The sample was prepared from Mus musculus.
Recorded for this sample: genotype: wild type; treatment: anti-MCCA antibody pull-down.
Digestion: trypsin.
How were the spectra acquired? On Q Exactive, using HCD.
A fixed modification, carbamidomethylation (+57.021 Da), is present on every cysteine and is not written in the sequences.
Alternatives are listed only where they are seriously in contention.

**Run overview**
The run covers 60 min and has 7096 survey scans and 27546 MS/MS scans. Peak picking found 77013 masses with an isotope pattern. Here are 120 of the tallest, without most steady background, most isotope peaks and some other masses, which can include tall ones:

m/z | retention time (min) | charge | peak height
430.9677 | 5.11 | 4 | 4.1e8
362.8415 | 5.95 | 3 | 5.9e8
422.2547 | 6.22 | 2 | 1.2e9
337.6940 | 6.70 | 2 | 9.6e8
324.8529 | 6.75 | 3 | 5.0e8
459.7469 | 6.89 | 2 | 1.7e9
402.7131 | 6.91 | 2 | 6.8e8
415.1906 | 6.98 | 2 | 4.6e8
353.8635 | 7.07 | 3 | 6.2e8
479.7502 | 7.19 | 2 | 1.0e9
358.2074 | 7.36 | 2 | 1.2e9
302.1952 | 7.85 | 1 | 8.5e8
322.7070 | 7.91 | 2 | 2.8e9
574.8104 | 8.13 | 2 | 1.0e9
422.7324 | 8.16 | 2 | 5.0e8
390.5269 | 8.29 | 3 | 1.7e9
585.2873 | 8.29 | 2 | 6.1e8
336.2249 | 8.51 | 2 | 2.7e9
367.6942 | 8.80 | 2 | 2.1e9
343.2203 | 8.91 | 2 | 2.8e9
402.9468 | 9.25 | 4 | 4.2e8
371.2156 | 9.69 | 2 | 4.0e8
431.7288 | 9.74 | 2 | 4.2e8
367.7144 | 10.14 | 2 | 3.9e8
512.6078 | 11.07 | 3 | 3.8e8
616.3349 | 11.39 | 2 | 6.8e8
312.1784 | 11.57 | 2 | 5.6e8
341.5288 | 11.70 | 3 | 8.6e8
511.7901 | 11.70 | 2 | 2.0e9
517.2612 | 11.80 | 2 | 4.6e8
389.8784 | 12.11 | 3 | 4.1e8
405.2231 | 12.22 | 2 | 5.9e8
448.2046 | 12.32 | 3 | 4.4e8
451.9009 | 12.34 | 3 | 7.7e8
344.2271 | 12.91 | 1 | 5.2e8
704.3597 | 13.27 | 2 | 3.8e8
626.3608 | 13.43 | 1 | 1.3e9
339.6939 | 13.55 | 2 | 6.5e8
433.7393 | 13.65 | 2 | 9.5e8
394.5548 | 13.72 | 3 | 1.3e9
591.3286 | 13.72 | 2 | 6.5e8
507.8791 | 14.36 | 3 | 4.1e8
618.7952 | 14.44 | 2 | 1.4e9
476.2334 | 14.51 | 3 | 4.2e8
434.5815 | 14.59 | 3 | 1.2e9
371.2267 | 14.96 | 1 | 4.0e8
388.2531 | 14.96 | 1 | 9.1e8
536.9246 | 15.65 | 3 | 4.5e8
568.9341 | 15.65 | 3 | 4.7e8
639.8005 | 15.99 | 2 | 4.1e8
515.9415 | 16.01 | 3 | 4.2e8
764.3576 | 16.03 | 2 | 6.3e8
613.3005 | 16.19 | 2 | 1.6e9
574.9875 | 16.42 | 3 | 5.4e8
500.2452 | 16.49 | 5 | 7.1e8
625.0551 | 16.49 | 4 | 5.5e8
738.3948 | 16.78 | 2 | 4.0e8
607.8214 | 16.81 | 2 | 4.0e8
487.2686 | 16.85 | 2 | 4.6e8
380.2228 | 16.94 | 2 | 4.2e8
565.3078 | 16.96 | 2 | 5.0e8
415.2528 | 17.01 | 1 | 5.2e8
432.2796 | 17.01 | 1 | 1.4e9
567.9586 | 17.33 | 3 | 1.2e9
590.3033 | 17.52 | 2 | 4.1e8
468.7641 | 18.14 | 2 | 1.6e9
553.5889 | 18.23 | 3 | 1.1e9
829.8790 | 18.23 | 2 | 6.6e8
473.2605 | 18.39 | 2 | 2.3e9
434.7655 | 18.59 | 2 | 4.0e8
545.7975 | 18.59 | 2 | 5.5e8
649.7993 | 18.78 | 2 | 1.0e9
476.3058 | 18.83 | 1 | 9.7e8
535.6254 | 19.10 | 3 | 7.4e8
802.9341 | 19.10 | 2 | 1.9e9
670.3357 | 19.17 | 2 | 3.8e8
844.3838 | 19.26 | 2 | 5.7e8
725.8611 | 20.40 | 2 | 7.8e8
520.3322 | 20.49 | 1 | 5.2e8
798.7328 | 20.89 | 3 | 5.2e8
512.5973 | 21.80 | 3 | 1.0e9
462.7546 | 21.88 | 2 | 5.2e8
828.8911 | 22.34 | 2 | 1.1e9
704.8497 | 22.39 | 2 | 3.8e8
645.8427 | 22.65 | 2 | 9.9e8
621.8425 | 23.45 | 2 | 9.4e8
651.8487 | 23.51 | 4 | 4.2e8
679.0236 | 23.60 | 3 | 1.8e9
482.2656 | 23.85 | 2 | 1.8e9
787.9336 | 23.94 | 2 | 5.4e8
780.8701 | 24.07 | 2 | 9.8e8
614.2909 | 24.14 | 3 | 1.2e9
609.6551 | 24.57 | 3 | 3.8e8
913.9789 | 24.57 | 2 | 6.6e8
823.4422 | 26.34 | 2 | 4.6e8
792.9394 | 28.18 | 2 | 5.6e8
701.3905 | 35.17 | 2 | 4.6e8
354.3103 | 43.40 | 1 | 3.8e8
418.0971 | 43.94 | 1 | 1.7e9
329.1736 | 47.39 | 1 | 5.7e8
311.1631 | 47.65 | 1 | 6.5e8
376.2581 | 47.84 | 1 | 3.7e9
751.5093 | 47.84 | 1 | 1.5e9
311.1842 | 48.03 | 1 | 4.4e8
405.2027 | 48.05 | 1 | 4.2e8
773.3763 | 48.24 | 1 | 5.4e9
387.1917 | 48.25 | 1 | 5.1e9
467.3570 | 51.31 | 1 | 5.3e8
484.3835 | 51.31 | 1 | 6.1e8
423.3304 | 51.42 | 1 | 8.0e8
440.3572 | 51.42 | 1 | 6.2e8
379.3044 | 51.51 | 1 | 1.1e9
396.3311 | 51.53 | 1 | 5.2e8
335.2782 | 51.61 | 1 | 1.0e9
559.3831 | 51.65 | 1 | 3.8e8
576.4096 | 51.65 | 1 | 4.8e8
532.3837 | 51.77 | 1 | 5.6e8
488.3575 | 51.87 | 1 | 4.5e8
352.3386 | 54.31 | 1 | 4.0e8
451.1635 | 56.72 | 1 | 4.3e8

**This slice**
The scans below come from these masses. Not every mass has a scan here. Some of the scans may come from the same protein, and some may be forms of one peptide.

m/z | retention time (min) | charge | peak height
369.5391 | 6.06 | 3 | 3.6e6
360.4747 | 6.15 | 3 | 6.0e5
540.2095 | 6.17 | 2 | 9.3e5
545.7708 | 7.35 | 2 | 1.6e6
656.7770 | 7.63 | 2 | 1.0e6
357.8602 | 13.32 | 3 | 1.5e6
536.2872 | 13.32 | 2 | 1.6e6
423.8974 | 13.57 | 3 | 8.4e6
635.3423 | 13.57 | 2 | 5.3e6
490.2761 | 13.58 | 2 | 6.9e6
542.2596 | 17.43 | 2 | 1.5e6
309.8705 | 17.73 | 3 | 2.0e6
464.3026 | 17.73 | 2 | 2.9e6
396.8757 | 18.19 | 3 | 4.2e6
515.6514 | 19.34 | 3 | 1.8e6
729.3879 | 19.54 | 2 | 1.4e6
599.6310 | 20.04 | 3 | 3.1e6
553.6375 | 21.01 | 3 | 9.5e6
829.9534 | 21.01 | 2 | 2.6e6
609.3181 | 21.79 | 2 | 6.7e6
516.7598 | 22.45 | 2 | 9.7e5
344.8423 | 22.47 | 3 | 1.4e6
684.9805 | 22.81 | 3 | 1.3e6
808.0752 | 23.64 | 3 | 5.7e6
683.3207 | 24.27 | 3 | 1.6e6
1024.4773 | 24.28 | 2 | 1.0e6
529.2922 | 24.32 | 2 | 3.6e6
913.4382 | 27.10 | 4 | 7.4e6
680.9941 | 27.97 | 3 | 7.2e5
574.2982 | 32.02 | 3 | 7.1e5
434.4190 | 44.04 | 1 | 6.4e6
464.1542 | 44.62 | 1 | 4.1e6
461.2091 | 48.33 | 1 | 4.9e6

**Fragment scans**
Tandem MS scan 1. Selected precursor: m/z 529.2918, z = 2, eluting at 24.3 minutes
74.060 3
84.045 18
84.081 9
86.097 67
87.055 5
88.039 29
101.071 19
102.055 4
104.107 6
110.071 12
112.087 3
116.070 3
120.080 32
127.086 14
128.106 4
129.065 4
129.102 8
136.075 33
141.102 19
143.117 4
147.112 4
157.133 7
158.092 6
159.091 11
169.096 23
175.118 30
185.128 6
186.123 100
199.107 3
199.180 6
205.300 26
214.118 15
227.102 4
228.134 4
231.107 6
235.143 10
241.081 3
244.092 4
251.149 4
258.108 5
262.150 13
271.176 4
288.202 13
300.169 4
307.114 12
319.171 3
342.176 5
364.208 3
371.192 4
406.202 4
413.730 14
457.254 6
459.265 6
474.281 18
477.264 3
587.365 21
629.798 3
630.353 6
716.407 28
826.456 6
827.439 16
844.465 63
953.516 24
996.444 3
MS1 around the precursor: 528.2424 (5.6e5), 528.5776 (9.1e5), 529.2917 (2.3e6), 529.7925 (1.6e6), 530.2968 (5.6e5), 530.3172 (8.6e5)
Top candidate: NVQELWLR (prob. 0.99)
Protein: Enoyl-CoA delta isomerase 1, mitochondrial (Eci1, P42125)
Peaks accounted for: 84.045 [immonium E-H2O]; 86.097 [immonium L/I]; 87.055 [a1]; 101.071 [immonium Q]; 102.055 [immonium E]; 112.087 [immonium R-NH3]; 158.092 [y1-NH3]; 159.091 [immonium W]; 175.118 [y1]; 186.123 [a2]; 214.118 [b2]; 228.134 [int VQ]; 258.108 [int QE]; 271.176 [y2-NH3]; 288.202 [y2]; 300.169 [int LW]; 342.176 [b3]; 371.192 [int QEL]; 413.730 [y6-H2O^2]; 457.254 [y3-NH3]; 474.281 [y3]; 587.365 [y4]; 716.407 [y5]; 826.456 [y6-H2O]; 827.439 [y6-NH3]; 844.465 [y6]

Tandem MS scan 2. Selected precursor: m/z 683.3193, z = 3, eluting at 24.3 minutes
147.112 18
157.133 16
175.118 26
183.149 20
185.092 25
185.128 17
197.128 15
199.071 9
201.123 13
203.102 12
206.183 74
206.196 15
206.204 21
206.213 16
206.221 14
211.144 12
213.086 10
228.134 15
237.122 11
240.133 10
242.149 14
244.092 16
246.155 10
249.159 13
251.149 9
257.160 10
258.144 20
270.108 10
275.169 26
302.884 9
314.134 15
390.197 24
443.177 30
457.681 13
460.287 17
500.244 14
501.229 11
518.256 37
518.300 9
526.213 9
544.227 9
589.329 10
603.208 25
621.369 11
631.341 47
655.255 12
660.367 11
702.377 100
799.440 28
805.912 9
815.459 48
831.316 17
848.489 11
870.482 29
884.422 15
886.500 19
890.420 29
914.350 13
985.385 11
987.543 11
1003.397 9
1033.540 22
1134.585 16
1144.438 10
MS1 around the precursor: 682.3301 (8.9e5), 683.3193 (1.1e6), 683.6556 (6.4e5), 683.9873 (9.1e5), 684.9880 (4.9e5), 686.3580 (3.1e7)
Top candidate: ETPSEECLDTALALQDQK (prob. 0.99)
Protein: F-box only protein 40 (Fbxo40, P62932)
Peaks accounted for: 147.112 [y1]; 203.102 [a2]; 213.086 [b2-H2O]; 257.160 [y2-H2O]; 258.144 [y2-NH3]; 275.169 [y2]; 314.134 [int PSE]; 390.197 [y3]; 443.177 [int PSEE]; 500.244 [y4-H2O]; 501.229 [y4-NH3]; 518.256 [y4]; 526.213 [b5-H2O]; 544.227 [b5]; 603.208 [int PSEEC]; 631.341 [y5]; 655.255 [b6-H2O]; 702.377 [y6]; 815.459 [y7]; 886.500 [y8]; 987.543 [y9]; 1144.438 [b10-H2O]

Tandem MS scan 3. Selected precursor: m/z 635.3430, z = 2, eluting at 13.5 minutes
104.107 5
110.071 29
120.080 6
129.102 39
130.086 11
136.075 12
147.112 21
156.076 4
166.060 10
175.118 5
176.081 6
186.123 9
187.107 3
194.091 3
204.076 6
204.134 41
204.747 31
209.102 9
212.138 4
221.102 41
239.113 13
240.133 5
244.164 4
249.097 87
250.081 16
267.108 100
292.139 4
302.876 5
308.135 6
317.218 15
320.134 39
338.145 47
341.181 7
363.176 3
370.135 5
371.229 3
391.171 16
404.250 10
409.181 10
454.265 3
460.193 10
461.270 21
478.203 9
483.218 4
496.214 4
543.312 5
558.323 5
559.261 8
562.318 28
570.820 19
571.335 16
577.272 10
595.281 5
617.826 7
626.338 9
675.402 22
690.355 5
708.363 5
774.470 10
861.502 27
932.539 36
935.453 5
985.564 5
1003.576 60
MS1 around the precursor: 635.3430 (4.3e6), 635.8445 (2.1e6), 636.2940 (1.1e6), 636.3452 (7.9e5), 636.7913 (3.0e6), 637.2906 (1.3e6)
Top candidate: EHAASVLTGSLGK (prob. 0.99)
Protein: F-box only protein 40 (Fbxo40, P62932)
Peaks accounted for: 110.071 [immonium H]; 129.102 [y1-H2O]; 130.086 [y1-NH3]; 147.112 [y1]; 186.123 [y2-H2O]; 187.107 [y2-NH3]; 204.134 [y2]; 209.102 [int HA]; 239.113 [a2]; 249.097 [b2-H2O]; 267.108 [b2]; 317.218 [y3]; 320.134 [b3-H2O]; 338.145 [b3]; 371.229 [int ASVL]; 391.171 [b4-H2O]; 404.250 [y4]; 409.181 [b4]; 461.270 [y5]; 478.203 [b5-H2O]; 496.214 [b5]; 562.318 [y6]; 570.820 [y12^2]; 577.272 [b6-H2O]; 595.281 [b6]; 626.338 [precursor-H2O^2]; 675.402 [y7]; 690.355 [b7-H2O]; 708.363 [b7]; 774.470 [y8]; 861.502 [y9]; 932.539 [y10]; 935.453 [b10-H2O]; 985.564 [y11-H2O]; 1003.576 [y11]

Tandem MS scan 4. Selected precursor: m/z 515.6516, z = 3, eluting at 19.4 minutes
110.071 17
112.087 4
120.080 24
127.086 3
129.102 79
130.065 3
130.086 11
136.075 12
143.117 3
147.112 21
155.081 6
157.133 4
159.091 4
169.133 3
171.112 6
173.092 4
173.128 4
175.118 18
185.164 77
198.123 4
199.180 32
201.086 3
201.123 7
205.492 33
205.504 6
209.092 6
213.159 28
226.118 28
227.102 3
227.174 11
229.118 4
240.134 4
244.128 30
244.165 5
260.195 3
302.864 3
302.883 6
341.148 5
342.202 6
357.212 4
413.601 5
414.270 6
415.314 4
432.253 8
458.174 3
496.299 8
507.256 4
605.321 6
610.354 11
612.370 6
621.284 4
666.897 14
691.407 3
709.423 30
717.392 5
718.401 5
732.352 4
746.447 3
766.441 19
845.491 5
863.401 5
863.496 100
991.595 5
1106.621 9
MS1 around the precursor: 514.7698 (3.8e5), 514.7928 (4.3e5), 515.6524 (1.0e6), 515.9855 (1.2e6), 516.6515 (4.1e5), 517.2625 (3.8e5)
Top candidate: VIILDKPGPPTGPIK (prob. 0.99)
Protein: Titin (Ttn, A2ASS6)
Peaks accounted for: 127.086 [int PG-CO]; 129.102 [y1-H2O]; 130.086 [y1-NH3]; 147.112 [y1]; 155.081 [int PG]; 185.164 [a2]; 199.180 [int II-CO]; 201.123 [int LD-CO]; 213.159 [b2]; 227.174 [int II]; 229.118 [int LD]; 244.128 [int DK]; 260.195 [y2]; 342.202 [int ILD]; 357.212 [int LDK]; 414.270 [y4]; 432.253 [y9^2]; 496.299 [y10^2]; 507.256 [int PGPPTG]; 610.354 [y12^2]; 612.370 [y6]; 666.897 [y13^2]; 691.407 [y7-H2O]; 709.423 [y7]; 766.441 [y8]; 845.491 [y9-H2O]; 863.496 [y9]; 991.595 [y10]; 1106.621 [y11]

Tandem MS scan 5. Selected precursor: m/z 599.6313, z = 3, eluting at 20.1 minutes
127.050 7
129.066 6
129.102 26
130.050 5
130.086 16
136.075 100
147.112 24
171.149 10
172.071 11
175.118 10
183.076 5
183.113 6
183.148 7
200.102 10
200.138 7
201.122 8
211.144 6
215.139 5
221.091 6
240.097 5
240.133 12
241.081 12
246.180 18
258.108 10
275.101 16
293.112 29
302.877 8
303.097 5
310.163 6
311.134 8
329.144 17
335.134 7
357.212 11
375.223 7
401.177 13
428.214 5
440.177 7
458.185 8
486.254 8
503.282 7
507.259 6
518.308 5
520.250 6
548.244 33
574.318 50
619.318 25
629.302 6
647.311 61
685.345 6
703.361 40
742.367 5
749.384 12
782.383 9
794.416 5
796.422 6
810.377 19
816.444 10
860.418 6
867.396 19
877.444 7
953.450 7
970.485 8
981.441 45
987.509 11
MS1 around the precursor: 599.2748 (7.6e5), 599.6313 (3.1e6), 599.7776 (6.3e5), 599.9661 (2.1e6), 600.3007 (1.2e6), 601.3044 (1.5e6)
Top candidate: ERDFVYGNLEAQEVK (prob. 0.99)
Protein: F-box only protein 40 (Fbxo40, P62932)
Peaks accounted for: 129.102 [y1-H2O]; 130.086 [y1-NH3]; 136.075 [immonium Y]; 147.112 [y1]; 172.071 [int GN]; 200.102 [int AQ]; 221.091 [int YG]; 240.097 [int QE-H2O]; 246.180 [y2]; 258.108 [int QE]; 311.134 [int EAQ-H2O]; 329.144 [int EAQ]; 335.134 [int YGN]; 357.212 [y3-H2O]; 375.223 [y3]; 401.177 [b3]; 428.214 [int NLEA]; 458.185 [int EAQE]; 486.254 [y4-NH3]; 503.282 [y4]; 520.250 [a4]; 548.244 [b4]; 574.318 [y5]; 619.318 [a5]; 629.302 [b5-H2O]; 647.311 [b5]; 685.345 [y6-H2O]; 703.361 [y6]; 782.383 [a6]; 810.377 [b6]; 816.444 [y7]; 867.396 [b7]; 953.450 [a8]; 970.485 [y9-NH3]; 981.441 [b8]; 987.509 [y9]

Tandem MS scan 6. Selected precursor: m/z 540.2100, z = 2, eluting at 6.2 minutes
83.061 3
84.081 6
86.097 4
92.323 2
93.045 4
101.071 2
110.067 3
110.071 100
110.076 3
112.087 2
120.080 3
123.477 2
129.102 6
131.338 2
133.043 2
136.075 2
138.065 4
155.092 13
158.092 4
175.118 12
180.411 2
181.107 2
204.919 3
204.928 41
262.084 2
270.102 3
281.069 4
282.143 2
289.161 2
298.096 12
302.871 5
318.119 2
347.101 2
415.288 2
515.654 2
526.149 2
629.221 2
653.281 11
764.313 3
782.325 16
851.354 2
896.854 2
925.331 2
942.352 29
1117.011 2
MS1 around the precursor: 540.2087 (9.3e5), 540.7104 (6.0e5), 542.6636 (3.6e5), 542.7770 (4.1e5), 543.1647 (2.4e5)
Top candidate: HCEGCFNR (prob. 0.99)
Protein: F-box only protein 40 (Fbxo40, P62932)
Peaks accounted for: 110.071 [immonium H]; 112.087 [immonium R-NH3]; 120.080 [immonium F]; 133.043 [immonium C(cam)]; 158.092 [y1-NH3]; 175.118 [y1]; 270.102 [a2]; 289.161 [y2]; 298.096 [b2]; 347.101 [int CEG]; 653.281 [y5]; 764.313 [y6-H2O]; 782.325 [y6]; 925.331 [y7-NH3]; 942.352 [y7]

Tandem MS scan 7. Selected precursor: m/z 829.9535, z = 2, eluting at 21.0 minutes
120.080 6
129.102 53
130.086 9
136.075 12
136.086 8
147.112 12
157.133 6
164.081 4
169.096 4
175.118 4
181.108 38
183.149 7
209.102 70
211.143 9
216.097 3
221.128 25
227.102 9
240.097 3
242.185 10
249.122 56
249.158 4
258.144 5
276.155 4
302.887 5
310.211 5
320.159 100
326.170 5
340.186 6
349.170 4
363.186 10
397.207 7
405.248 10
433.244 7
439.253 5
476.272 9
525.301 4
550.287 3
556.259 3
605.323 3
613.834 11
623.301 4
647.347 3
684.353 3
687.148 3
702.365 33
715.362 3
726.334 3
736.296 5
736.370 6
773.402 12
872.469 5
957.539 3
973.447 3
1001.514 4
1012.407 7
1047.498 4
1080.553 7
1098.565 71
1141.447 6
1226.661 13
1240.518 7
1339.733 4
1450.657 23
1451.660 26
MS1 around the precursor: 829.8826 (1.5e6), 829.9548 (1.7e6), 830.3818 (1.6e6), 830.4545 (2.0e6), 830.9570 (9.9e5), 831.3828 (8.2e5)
Top candidate: TFAIKPEVAPELSEK (prob. 0.99)
Protein: F-box only protein 40 (Fbxo40, P62932)
Peaks accounted for: 120.080 [immonium F]; 129.102 [y1-H2O]; 130.086 [y1-NH3]; 147.112 [y1]; 169.096 [int AP]; 221.128 [a2]; 227.102 [int PE]; 242.185 [int IK]; 249.122 [b2]; 258.144 [y2-H2O]; 276.155 [y2]; 320.159 [b3]; 326.170 [int PEV]; 340.186 [int PEL]; 363.186 [y3]; 397.207 [int PEVA]; 405.248 [a4]; 433.244 [b4]; 476.272 [y4]; 556.259 [int PELSE]; 613.834 [y11^2]; 623.301 [int PEVAPE]; 684.353 [y6-H2O]; 702.365 [y6]; 773.402 [y7]; 872.469 [y8]; 957.539 [b9]; 1001.514 [y9]; 1080.553 [y10-H2O]; 1098.565 [y10]; 1226.661 [y11]; 1339.733 [y12]
Likely interfering peptide: HAPLVEFEEEESDK (2+, m/z 829.88): 209.102 [b2]; 349.170 [y3]; 647.347 [b6]; 736.296 [y6]; 1012.407 [y8]; 1141.447 [y9]; 1240.518 [y10]; 1450.657 [y12]

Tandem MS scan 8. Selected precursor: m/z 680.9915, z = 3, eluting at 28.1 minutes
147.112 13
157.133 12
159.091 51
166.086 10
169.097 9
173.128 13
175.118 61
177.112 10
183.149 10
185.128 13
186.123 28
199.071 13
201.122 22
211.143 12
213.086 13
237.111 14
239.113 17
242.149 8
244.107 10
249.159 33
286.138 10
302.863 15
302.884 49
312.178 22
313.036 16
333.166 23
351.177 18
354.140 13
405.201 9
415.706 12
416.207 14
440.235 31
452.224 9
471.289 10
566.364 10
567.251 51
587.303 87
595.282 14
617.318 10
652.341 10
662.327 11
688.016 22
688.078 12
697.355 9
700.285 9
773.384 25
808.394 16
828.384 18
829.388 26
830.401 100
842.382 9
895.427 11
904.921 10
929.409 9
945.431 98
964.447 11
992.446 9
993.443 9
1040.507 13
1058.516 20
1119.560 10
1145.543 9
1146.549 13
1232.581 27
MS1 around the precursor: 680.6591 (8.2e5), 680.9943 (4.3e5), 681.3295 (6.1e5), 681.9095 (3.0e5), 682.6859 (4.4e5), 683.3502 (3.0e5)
Top candidate: NVHTDIQSSLDGWFQHR as its M+1 isotope (prob. 0.99)
Protein: F-box only protein 40 (Fbxo40, P62932)
Peaks accounted for: 159.091 [immonium W]; 173.128 [int SL-CO]; 175.118 [y1]; 186.123 [a2]; 201.122 [int SL]; 239.113 [int HT]; 242.149 [int IQ]; 244.107 [int GW]; 286.138 [int LDG]; 312.178 [y2]; 333.166 [b3-H2O]; 351.177 [b3]; 354.140 [int HTD]; 415.706 [y6^2]; 416.207 [y6^2 isotope]; 440.235 [y3]; 452.224 [b4]; 567.251 [b5]; 587.303 [y4]; 662.327 [b6-H2O]; 773.384 [y5]; 808.394 [b7]; 830.401 [y6]; 895.427 [b8]; 904.921 [y15-H2O^2]; 945.431 [y7]; 964.447 [b9-H2O]; 1040.507 [y8-H2O]; 1058.516 [y8]; 1145.543 [y9]; 1146.549 [y9 isotope]; 1232.581 [y10]

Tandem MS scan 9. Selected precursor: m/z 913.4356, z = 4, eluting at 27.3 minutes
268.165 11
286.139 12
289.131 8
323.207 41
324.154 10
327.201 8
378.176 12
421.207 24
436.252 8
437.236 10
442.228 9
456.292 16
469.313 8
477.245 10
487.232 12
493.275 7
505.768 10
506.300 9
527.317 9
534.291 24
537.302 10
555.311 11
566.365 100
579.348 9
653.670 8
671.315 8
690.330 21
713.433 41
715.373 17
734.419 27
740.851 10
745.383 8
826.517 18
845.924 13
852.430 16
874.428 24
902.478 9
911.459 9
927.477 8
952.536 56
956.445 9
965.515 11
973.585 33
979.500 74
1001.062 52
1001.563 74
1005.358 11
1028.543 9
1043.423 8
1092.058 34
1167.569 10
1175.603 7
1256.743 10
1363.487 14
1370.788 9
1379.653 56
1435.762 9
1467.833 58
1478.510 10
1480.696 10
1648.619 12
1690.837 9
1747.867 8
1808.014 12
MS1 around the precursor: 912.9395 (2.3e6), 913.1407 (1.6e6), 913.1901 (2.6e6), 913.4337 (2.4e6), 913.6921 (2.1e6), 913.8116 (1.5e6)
Top candidate: SSESESPHHEPPYMPPAVCIGHRDAPRATSPPR as its M+1 isotope (prob. 0.55)
Protein: TRIO and F-actin-binding protein (Triobp, Q99KW3), if the peptide is right
Peaks accounted for: 845.924 [y15^2]; 952.536 [y9]; 979.500 [y18^2]; 1690.837 [y15]

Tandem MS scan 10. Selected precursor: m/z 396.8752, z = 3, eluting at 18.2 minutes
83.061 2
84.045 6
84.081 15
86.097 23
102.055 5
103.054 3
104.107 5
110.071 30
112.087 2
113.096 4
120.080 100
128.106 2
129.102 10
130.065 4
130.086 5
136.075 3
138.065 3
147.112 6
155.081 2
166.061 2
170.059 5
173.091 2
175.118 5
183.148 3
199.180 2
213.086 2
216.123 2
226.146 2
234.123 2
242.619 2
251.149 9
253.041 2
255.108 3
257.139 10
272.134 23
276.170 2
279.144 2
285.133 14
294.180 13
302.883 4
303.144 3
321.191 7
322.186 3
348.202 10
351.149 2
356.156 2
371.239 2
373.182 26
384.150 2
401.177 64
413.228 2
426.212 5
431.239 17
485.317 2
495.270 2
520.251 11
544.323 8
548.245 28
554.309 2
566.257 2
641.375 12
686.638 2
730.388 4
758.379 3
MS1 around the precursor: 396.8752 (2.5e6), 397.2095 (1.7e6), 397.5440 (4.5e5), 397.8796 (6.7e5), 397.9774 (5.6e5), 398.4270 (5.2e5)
Top candidate: RDEFPLHFK (prob. 0.99)
Protein: F-box only protein 40 (Fbxo40, P62932)
Peaks accounted for: 84.045 [immonium E-H2O]; 84.081 [immonium K-NH3]; 86.097 [immonium L/I]; 102.055 [immonium E]; 110.071 [immonium H]; 112.087 [immonium R-NH3]; 120.080 [immonium F]; 129.102 [y1-H2O]; 130.086 [y1-NH3]; 147.112 [y1]; 216.123 [y3^2]; 251.149 [int LH]; 255.108 [b2-NH3]; 257.139 [int HF-CO]; 272.134 [b2]; 276.170 [y2-H2O]; 285.133 [int HF]; 294.180 [y2]; 321.191 [y5^2]; 348.202 [int PLH]; 373.182 [a3]; 384.150 [b3-NH3]; 401.177 [b3]; 413.228 [y3-H2O]; 431.239 [y3]; 495.270 [int FPLH]; 520.251 [a4]; 544.323 [y4]; 548.245 [b4]; 641.375 [y5]; 730.388 [a6]; 758.379 [b6]

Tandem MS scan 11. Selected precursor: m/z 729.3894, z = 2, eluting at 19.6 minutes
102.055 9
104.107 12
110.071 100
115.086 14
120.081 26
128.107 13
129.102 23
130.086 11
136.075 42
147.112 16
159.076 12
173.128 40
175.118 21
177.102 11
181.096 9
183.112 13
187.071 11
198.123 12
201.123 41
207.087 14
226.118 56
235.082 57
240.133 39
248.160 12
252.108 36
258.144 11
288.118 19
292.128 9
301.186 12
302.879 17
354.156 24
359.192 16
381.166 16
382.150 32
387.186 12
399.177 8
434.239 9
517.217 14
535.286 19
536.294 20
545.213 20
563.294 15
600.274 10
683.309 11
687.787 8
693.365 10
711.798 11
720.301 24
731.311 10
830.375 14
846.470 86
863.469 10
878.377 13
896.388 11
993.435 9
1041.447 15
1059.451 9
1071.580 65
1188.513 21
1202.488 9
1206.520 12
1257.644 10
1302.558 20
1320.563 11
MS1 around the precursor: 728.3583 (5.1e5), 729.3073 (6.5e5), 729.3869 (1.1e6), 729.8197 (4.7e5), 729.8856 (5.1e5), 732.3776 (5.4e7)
Top candidate: VTGEPQPTITWTK (prob. 0.90)
Protein: Titin (Ttn, A2ASS6)
Peaks accounted for: 102.055 [immonium E]; 129.102 [y1-H2O]; 130.086 [y1-NH3]; 147.112 [y1]; 173.128 [a2]; 183.112 [b2-H2O]; 201.123 [b2]; 240.133 [b3-H2O]; 248.160 [y2]; 258.144 [b3]; 288.118 [int TGE]; 359.192 [a4]; 387.186 [b4]; 434.239 [y3]; 535.286 [y4]; 536.294 [y9^2]; 846.470 [y7]; 1071.580 [y9]; 1257.644 [y11]

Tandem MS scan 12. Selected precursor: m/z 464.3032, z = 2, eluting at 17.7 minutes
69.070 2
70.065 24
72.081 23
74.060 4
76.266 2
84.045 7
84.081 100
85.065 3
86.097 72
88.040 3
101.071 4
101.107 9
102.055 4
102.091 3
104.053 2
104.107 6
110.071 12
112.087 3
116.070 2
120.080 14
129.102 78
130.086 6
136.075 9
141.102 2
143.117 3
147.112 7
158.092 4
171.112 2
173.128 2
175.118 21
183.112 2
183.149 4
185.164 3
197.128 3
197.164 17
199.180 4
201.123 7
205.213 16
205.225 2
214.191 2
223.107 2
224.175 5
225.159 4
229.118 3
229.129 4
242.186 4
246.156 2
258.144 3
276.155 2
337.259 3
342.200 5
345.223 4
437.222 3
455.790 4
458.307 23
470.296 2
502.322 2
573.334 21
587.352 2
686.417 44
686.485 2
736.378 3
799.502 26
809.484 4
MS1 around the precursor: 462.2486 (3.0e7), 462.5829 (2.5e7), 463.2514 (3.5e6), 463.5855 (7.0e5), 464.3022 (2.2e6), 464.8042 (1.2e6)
Top candidate: KLLDIVAR (prob. 0.99)
Protein: Heat shock protein 75 kDa, mitochondrial (Trap1, Q9CQN1)
Peaks accounted for: 72.081 [immonium V]; 84.081 [immonium K-NH3]; 86.097 [immonium L/I]; 88.040 [immonium D]; 101.107 [a1]; 112.087 [immonium R-NH3]; 143.117 [int VA-CO]; 158.092 [y1-NH3]; 171.112 [int VA]; 175.118 [y1]; 201.123 [int LD-CO]; 214.191 [a2]; 224.175 [b2-H2O]; 225.159 [b2-NH3]; 229.118 [int LD]; 229.129 [y2-NH3]; 242.186 [b2]; 246.156 [y2]; 337.259 [b3-H2O]; 342.200 [int LLD]; 345.223 [y3]; 455.790 [precursor-NH3^2]; 458.307 [y4]; 470.296 [b4]; 573.334 [y5]; 686.417 [y6]; 799.502 [y7]

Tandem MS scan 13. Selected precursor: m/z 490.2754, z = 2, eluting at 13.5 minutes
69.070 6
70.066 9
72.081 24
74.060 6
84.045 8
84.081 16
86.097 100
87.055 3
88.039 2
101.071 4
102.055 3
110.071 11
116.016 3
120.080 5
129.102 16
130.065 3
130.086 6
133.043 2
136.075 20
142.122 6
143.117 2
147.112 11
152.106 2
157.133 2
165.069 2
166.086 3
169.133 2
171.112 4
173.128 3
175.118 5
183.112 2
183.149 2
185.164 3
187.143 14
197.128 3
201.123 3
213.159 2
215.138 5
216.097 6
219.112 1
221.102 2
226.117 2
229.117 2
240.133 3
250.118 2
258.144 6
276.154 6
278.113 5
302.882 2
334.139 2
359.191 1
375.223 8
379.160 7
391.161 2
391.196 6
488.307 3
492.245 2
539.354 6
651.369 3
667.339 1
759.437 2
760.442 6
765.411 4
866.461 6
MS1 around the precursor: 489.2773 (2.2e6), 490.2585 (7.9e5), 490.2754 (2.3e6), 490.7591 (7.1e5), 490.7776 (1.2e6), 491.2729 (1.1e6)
Top candidate: ITNYIVEK (prob. 0.98)
Protein: Titin (Ttn, A2ASS6)
Peaks accounted for: 72.081 [immonium V]; 74.060 [immonium T]; 84.045 [immonium E-H2O]; 84.081 [immonium K-NH3]; 86.097 [immonium L/I]; 87.055 [immonium N]; 102.055 [immonium E]; 129.102 [y1-H2O]; 130.086 [y1-NH3]; 136.075 [immonium Y]; 147.112 [y1]; 185.164 [int IV-CO]; 187.143 [a2]; 197.128 [b2-H2O]; 201.123 [int VE-CO]; 213.159 [int IV]; 215.138 [b2]; 216.097 [int TN]; 229.117 [int VE]; 250.118 [int NY-CO]; 258.144 [y2-H2O]; 276.154 [y2]; 278.113 [int NY]; 375.223 [y3]; 379.160 [int TNY]; 391.196 [int NYI]; 488.307 [y4]; 492.245 [b4]; 651.369 [y5]; 765.411 [y6]; 866.461 [y7]

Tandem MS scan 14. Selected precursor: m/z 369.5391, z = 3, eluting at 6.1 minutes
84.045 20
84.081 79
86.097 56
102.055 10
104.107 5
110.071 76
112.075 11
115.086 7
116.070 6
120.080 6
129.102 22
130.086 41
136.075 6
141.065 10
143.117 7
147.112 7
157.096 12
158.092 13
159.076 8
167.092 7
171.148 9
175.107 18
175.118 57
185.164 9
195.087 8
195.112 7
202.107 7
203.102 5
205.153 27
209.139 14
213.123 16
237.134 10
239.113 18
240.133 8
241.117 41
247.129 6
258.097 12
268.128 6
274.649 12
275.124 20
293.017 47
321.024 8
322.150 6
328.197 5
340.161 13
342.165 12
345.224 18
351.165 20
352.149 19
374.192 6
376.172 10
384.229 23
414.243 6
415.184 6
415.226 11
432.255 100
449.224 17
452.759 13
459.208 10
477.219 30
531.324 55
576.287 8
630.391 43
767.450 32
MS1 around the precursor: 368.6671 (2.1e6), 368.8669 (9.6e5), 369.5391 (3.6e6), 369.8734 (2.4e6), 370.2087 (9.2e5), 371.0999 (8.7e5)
Top candidate: TTHHVVSGLR (prob. 0.99)
Protein: Titin (Ttn, A2ASS6)
Peaks accounted for: 86.097 [immonium L/I]; 110.071 [immonium H]; 158.092 [y1-NH3]; 175.107 [a2]; 175.118 [y1]; 203.102 [b2]; 209.139 [int HV-CO]; 237.134 [int HV]; 239.113 [b4^2]; 247.129 [int HH-CO]; 275.124 [int HH]; 322.150 [b3-H2O]; 328.197 [y3-NH3]; 340.161 [b3]; 345.224 [y3]; 374.192 [int HHV]; 376.172 [int THH]; 384.229 [y7^2]; 414.243 [y4-H2O]; 415.226 [y4-NH3]; 432.255 [y4]; 449.224 [a4]; 452.759 [y8^2]; 459.208 [b4-H2O]; 477.219 [b4]; 531.324 [y5]; 576.287 [b5]; 630.391 [y6]; 767.450 [y7]

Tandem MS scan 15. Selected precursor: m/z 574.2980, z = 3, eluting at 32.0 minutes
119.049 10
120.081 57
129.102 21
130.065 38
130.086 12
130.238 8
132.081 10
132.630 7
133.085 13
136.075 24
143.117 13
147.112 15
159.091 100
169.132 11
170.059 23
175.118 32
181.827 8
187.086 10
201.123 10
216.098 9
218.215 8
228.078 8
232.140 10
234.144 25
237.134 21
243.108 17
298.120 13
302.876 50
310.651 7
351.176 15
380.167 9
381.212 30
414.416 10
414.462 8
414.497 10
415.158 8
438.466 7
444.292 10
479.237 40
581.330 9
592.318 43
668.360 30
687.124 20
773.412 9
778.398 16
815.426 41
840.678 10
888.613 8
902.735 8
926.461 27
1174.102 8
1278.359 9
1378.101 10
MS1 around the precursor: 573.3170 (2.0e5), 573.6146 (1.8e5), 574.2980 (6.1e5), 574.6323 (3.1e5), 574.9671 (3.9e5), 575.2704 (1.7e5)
Top candidate: VHNQIWQFSSLFSK (prob. 0.99)
Protein: F-box only protein 40 (Fbxo40, P62932)
Peaks accounted for: 120.081 [immonium F]; 129.102 [y1-H2O]; 130.086 [y1-NH3]; 147.112 [y1]; 159.091 [immonium W]; 201.123 [int SL]; 234.144 [y2]; 237.134 [b2]; 243.108 [int NQ]; 351.176 [b3]; 380.167 [int HNQ]; 381.212 [y3]; 479.237 [b4]; 581.330 [y5]; 592.318 [b5]; 668.360 [y6]; 778.398 [b6]; 815.426 [y7]; 926.461 [y8-NH3]

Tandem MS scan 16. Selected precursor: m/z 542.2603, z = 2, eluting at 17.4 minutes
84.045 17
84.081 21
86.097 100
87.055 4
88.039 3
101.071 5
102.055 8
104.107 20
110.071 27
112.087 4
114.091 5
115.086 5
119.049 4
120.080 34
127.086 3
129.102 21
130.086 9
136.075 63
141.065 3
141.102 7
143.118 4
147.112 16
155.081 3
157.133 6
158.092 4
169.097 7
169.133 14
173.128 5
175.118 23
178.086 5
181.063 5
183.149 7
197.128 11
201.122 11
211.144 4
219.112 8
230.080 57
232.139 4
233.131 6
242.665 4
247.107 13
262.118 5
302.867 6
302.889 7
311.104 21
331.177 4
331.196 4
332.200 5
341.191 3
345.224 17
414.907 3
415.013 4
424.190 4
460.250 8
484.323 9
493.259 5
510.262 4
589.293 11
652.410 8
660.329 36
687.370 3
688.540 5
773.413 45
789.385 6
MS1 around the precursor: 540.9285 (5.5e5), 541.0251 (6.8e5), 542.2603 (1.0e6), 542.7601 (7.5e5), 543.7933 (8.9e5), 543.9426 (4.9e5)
Top candidate: YM(+15.99)IAEDLGR (prob. 0.99)
Protein: Titin (Ttn, A2ASS6)
Peaks accounted for: 84.045 [immonium E-H2O]; 86.097 [immonium L/I]; 88.039 [immonium D]; 102.055 [immonium E]; 112.087 [immonium R-NH3]; 136.075 [immonium Y]; 158.092 [y1-NH3]; 175.118 [y1]; 232.139 [y2]; 247.107 [b2-CH4SO]; 311.104 [b2]; 345.224 [y3]; 424.190 [b3]; 460.250 [y4]; 510.262 [precursor-CH4SO^2]; 589.293 [y5]; 660.329 [y6]; 773.413 [y7]

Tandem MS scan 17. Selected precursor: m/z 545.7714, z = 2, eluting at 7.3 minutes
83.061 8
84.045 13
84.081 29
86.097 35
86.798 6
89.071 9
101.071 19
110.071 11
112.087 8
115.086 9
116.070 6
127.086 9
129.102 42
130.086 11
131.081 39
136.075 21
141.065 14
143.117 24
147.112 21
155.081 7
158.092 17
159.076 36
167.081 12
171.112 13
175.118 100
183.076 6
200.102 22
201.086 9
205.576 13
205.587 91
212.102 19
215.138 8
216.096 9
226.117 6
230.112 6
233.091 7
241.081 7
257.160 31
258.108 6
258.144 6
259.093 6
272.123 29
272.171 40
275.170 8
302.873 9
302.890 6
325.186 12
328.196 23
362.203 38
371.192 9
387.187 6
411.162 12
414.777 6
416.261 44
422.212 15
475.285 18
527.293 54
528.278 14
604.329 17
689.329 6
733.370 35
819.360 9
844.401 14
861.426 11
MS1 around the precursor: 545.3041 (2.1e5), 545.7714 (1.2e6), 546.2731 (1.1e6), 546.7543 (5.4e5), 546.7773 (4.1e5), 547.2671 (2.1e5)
Top candidate: ASAQEEISQK (prob. 0.99)
Protein: Titin (Ttn, A2ASS6)
Peaks accounted for: 84.045 [immonium E-H2O]; 84.081 [immonium K-NH3]; 86.097 [immonium L/I]; 101.071 [immonium Q]; 129.102 [y1-H2O]; 130.086 [y1-NH3]; 131.081 [a2]; 141.065 [b2-H2O]; 147.112 [y1]; 159.076 [b2]; 212.102 [b3-H2O]; 230.112 [b3]; 257.160 [y2-H2O]; 258.144 [y2-NH3]; 275.170 [y2]; 362.203 [y3]; 422.212 [y7-H2O^2]; 475.285 [y4]; 604.329 [y5]; 733.370 [y6]; 844.401 [y7-NH3]; 861.426 [y7]

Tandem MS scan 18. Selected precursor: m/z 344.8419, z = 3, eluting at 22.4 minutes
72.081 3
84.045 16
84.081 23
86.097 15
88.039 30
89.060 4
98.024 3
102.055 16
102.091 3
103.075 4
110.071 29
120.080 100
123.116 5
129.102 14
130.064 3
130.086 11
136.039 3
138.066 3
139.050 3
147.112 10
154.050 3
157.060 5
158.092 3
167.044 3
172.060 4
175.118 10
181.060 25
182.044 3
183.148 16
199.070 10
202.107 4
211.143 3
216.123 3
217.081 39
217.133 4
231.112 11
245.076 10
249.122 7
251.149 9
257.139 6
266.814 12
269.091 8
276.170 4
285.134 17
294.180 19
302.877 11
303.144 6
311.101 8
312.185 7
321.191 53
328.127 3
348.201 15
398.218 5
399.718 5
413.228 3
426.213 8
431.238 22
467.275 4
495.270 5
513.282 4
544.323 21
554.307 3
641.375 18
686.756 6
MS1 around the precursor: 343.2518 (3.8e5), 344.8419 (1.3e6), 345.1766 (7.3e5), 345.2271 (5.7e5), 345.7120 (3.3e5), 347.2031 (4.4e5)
Relative to scan 10, this peptide measures about 156.10 Da lighter. Recurring here: scan 10's y1, y2, y3, y3^2, y4, y5 and y5^2. Shifted by that mass: scan 10's b3 to 245.076 (b2 here).
Top candidate: DEFPLHFK (prob. 0.99)
Protein: F-box only protein 40 (Fbxo40, P62932)
Peaks accounted for: 84.045 [immonium E-H2O]; 84.081 [immonium K-NH3]; 86.097 [immonium L/I]; 88.039 [a1]; 102.055 [immonium E]; 110.071 [immonium H]; 120.080 [immonium F]; 129.102 [y1-H2O]; 130.086 [y1-NH3]; 147.112 [y1]; 183.148 [int PL-CO]; 211.143 [int PL]; 216.123 [y3^2]; 217.081 [a2]; 245.076 [b2]; 251.149 [int LH]; 257.139 [int HF-CO]; 276.170 [y2-H2O]; 285.134 [int HF]; 294.180 [y2]; 321.191 [y5^2]; 348.201 [int PLH]; 398.218 [int LHF]; 413.228 [y3-H2O]; 431.238 [y3]; 495.270 [int FPLH]; 544.323 [y4]; 641.375 [y5]

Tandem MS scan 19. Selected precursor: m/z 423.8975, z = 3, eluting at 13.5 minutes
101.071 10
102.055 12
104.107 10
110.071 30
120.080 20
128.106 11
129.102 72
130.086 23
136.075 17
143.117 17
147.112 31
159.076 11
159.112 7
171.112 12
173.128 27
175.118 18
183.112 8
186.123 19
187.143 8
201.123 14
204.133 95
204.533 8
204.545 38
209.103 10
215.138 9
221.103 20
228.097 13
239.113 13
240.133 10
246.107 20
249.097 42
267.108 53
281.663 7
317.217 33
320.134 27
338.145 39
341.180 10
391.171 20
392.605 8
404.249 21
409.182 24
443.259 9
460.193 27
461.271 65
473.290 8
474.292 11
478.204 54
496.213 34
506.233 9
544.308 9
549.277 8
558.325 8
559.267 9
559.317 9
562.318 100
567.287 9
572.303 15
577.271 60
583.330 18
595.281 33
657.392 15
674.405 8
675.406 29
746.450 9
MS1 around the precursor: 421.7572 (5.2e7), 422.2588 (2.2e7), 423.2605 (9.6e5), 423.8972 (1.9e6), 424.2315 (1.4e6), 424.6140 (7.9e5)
Same neutral mass as scan 3, at another charge and at about the same time. Shared peaks include scan 3's b6, y1, y2, y3, y4, y5, y6 and y7.
Top candidate: EHAASVLTGSLGK (prob. 0.99)
Protein: F-box only protein 40 (Fbxo40, P62932)
Peaks accounted for: 102.055 [a1]; 110.071 [immonium H]; 129.102 [y1-H2O]; 130.086 [y1-NH3]; 143.117 [int LG-CO]; 147.112 [y1]; 159.076 [int AS]; 159.112 [y3^2]; 171.112 [int LG]; 173.128 [int SL-CO]; 183.112 [int SL-H2O]; 186.123 [y2-H2O]; 187.143 [int LT-CO]; 201.123 [int SL]; 204.133 [y2]; 209.103 [int HA]; 215.138 [int LT]; 228.097 [int TGS-H2O]; 239.113 [a2]; 246.107 [int TGS]; 249.097 [b2-H2O]; 267.108 [b2]; 281.663 [y6^2]; 317.217 [y3]; 320.134 [b3-H2O]; 338.145 [b3]; 391.171 [b4-H2O]; 404.249 [y4]; 409.182 [b4]; 443.259 [y5-H2O]; 461.271 [y5]; 478.204 [b5-H2O]; 496.213 [b5]; 544.308 [y6-H2O]; 562.318 [y6]; 567.287 [a6]; 577.271 [b6-H2O]; 595.281 [b6]; 657.392 [y7-H2O]; 675.406 [y7]

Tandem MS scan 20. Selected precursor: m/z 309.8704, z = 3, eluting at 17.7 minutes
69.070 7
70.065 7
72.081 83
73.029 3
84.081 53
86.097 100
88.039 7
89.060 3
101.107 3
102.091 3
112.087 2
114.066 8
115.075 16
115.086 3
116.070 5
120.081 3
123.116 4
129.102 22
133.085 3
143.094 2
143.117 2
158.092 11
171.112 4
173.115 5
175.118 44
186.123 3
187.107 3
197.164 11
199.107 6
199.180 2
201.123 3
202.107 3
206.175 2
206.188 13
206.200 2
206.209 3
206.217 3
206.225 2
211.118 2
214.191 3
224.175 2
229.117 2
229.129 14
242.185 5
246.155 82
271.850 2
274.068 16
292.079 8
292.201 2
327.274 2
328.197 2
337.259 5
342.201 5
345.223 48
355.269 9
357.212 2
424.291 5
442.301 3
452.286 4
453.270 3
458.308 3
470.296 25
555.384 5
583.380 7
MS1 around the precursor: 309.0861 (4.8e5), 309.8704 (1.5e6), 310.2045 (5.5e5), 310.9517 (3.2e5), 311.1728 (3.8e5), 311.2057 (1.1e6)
Same neutral mass as scan 12, in a different charge state and at about the same time. Shared peaks include that scan's b2, b4, y1, y2, y3 and y4.
Top candidate: KLLDIVAR (prob. 0.99)
Protein: Heat shock protein 75 kDa, mitochondrial (Trap1, Q9CQN1)
Peaks accounted for: 72.081 [immonium V]; 84.081 [immonium K-NH3]; 86.097 [immonium L/I]; 88.039 [immonium D]; 101.107 [a1]; 112.087 [immonium R-NH3]; 143.117 [int VA-CO]; 158.092 [y1-NH3]; 171.112 [int VA]; 173.115 [y3^2]; 175.118 [y1]; 201.123 [int LD-CO]; 214.191 [a2]; 224.175 [b2-H2O]; 229.117 [int LD]; 229.129 [y2-NH3]; 242.185 [b2]; 246.155 [y2]; 327.274 [a3]; 328.197 [y3-NH3]; 337.259 [b3-H2O]; 342.201 [int LLD]; 345.223 [y3]; 355.269 [b3]; 442.301 [a4]; 452.286 [b4-H2O]; 453.270 [b4-NH3]; 458.308 [y4]; 470.296 [b4]; 555.384 [a5]; 583.380 [b5]

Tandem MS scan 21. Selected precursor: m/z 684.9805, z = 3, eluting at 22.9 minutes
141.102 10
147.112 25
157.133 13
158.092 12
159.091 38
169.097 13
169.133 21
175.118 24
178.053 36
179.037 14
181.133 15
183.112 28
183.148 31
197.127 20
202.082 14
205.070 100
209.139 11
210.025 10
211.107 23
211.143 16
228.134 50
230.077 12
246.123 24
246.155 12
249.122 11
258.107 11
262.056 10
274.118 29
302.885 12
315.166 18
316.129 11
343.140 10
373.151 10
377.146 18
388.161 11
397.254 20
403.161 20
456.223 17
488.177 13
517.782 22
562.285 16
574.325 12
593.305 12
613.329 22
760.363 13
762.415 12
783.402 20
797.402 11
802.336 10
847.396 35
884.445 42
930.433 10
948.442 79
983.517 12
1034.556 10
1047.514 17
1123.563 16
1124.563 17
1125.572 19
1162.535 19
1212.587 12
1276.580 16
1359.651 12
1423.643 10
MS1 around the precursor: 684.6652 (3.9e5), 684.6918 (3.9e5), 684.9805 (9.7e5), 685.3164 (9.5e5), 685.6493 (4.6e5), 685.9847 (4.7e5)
Top candidate: INSWEFNDVTSM(+15.99)SEHLK (prob. 0.99)
Protein: F-box only protein 40 (Fbxo40, P62932)
Peaks accounted for: 147.112 [y1]; 159.091 [immonium W]; 211.107 [b2-NH3]; 228.134 [b2]; 315.166 [b3]; 377.146 [int FND]; 388.161 [int NSW]; 397.254 [y3]; 403.161 [int SWE]; 613.329 [y5]; 760.363 [y6]; 783.402 [y7-CH4SO]; 847.396 [y7]; 884.445 [y8-CH4SO]; 930.433 [y8-H2O]; 948.442 [y8]; 983.517 [y9-CH4SO]; 1047.514 [y9]; 1162.535 [y10]; 1212.587 [y11-CH4SO]; 1276.580 [y11]; 1359.651 [y12-CH4SO]; 1423.643 [y12]

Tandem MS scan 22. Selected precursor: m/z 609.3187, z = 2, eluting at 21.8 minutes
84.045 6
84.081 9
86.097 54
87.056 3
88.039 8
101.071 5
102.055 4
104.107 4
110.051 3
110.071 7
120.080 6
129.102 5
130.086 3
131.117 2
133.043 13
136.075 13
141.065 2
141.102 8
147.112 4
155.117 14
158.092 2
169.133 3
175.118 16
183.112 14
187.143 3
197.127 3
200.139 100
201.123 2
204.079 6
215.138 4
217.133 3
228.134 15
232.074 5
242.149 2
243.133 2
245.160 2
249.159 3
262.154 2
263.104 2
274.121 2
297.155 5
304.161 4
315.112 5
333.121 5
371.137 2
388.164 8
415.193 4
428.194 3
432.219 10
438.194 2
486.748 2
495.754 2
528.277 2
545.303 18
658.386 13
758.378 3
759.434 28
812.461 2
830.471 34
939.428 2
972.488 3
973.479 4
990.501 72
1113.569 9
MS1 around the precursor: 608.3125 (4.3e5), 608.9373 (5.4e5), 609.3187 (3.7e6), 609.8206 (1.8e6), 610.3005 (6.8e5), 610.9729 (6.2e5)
Top candidate: NICATLLQER (prob. 0.99)
Protein: F-box only protein 40 (Fbxo40, P62932)
Peaks accounted for: 84.045 [immonium E-H2O]; 86.097 [immonium L/I]; 87.056 [a1]; 101.071 [immonium Q]; 102.055 [immonium E]; 133.043 [immonium C(cam)]; 158.092 [y1-NH3]; 175.118 [y1]; 187.143 [int TL-CO]; 197.127 [int TL-H2O]; 200.139 [a2]; 204.079 [int CA-CO]; 215.138 [int TL]; 228.134 [b2]; 232.074 [int CA]; 242.149 [int LQ]; 274.121 [int IC]; 304.161 [y2]; 315.112 [int CAT-H2O]; 333.121 [int CAT]; 371.137 [b3-NH3]; 388.164 [b3]; 415.193 [y3-NH3]; 432.219 [y3]; 486.748 [y8-H2O^2]; 495.754 [y8^2]; 528.277 [y4-NH3]; 545.303 [y4]; 658.386 [y5]; 759.434 [y6]; 812.461 [y7-H2O]; 830.471 [y7]; 972.488 [y8-H2O]; 973.479 [y8-NH3]; 990.501 [y8]

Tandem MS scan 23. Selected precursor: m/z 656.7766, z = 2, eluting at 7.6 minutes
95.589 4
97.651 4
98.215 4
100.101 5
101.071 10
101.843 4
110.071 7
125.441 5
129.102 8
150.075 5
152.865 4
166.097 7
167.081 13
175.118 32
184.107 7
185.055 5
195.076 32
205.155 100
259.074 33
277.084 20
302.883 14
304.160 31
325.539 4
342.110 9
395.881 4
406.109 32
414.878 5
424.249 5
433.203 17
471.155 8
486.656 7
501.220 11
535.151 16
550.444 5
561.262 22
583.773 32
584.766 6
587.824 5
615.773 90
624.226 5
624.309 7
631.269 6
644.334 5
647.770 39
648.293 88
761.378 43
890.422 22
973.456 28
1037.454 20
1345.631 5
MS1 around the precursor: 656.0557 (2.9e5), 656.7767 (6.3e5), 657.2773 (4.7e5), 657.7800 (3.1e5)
Top candidate: QM(+15.99)M(+15.99)ELSQEER (prob. 0.99)
Protein: F-box only protein 40 (Fbxo40, P62932)
Peaks accounted for: 101.071 [a1]; 175.118 [y1]; 259.074 [b2-NH3]; 277.084 [int M(+15.99)E]; 304.160 [y2]; 406.109 [b3-NH3]; 433.203 [y3]; 535.151 [b4-NH3]; 561.262 [y4]; 631.269 [y5-NH3]; 647.770 [precursor-H2O^2]; 648.293 [y5]; 761.378 [y6]; 890.422 [y7]; 973.456 [y8-CH4SO]; 1037.454 [y8]

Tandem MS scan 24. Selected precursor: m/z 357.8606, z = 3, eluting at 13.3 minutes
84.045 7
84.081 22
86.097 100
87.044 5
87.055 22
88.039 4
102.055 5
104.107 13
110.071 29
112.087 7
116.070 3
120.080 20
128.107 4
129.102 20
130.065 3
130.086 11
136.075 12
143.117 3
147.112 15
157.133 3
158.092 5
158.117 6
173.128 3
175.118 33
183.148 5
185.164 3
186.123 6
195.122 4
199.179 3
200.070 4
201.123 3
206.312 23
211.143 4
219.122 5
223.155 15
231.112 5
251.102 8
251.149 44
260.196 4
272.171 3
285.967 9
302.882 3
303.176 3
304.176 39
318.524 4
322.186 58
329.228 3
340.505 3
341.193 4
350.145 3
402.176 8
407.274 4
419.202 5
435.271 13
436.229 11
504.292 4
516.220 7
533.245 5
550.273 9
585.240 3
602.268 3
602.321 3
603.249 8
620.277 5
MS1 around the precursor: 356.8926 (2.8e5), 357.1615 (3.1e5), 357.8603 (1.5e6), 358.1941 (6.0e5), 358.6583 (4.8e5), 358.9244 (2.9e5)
Top candidate: HLALSNNFR (prob. 0.99)
Protein: Titin (Ttn, A2ASS6)
Peaks accounted for: 86.097 [immonium L/I]; 87.055 [immonium N]; 110.071 [immonium H]; 112.087 [immonium R-NH3]; 120.080 [immonium F]; 158.092 [y1-NH3]; 173.128 [int LS-CO]; 175.118 [y1]; 201.123 [int LS]; 223.155 [a2]; 251.149 [b2]; 304.176 [b3-H2O]; 322.186 [b3]; 407.274 [a4]; 419.202 [y3-NH3]; 435.271 [b4]; 436.229 [y3]; 504.292 [b5-H2O]; 533.245 [y4-NH3]; 550.273 [y4]; 620.277 [y5-NH3]

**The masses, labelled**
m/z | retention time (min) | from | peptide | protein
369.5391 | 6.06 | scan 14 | TTHHVVSGLR | Ttn
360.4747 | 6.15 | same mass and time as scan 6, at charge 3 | HCEGCFNR | Fbxo40
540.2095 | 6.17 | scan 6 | HCEGCFNR | Fbxo40
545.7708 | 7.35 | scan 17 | ASAQEEISQK | Ttn
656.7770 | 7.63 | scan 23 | QM(+15.99)M(+15.99)ELSQEER | Fbxo40
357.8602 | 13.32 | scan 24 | HLALSNNFR | Ttn
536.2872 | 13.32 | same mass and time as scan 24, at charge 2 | HLALSNNFR | Ttn
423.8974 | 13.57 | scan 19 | EHAASVLTGSLGK | Fbxo40
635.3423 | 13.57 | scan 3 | EHAASVLTGSLGK | Fbxo40
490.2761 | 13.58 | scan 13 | ITNYIVEK | Ttn
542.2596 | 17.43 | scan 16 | YM(+15.99)IAEDLGR | Ttn
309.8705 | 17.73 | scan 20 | KLLDIVAR | Trap1
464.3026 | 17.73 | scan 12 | KLLDIVAR | Trap1
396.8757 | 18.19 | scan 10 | RDEFPLHFK | Fbxo40
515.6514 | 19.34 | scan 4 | VIILDKPGPPTGPIK | Ttn
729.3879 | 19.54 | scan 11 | VTGEPQPTITWTK | Ttn
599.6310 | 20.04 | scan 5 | ERDFVYGNLEAQEVK | Fbxo40
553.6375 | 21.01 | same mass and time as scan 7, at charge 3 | TFAIKPEVAPELSEK | Fbxo40
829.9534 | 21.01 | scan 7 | TFAIKPEVAPELSEK | Fbxo40
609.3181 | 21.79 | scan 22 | NICATLLQER | Fbxo40
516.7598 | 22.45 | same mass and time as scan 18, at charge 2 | DEFPLHFK | Fbxo40
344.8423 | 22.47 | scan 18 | DEFPLHFK | Fbxo40
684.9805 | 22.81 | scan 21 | INSWEFNDVTSM(+15.99)SEHLK | Fbxo40
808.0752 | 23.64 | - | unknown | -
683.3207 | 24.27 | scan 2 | ETPSEECLDTALALQDQK | Fbxo40
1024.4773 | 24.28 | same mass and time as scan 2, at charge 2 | ETPSEECLDTALALQDQK | Fbxo40
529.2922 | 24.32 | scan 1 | NVQELWLR | Eci1
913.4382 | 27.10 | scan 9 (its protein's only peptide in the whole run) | SSESESPHHEPPYMPPAVCIGHRDAPRATSPPR as its M+1 isotope (uncertain) | Triobp, if the peptide is right (rests on one peptide)
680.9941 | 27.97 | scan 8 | NVHTDIQSSLDGWFQHR as its M+1 isotope | Fbxo40
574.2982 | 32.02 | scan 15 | VHNQIWQFSSLFSK | Fbxo40
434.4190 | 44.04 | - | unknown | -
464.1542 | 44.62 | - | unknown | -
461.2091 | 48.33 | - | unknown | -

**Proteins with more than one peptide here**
- Scans 2, 3, 5, 6, 7, 8, 10, 15, 18, 19, 21, 22 and 23: 12 peptides of F-box only protein 40 (Fbxo40, P62932). These scans cover residues 14-21, 118-135, 192-201, 226-238, 332-346, 487-512, 544-558, 607-616 and 637-667 of its 710 residues.
- Scans 4, 11, 13, 14, 16, 17 and 24: 7 peptides of Titin (Ttn, A2ASS6). These scans cover residues 2664-2672, 15904-15911, 28218-28227, 31615-31629, 33040-33048, 34664-34676 and 34755-34764 of its 35213 residues.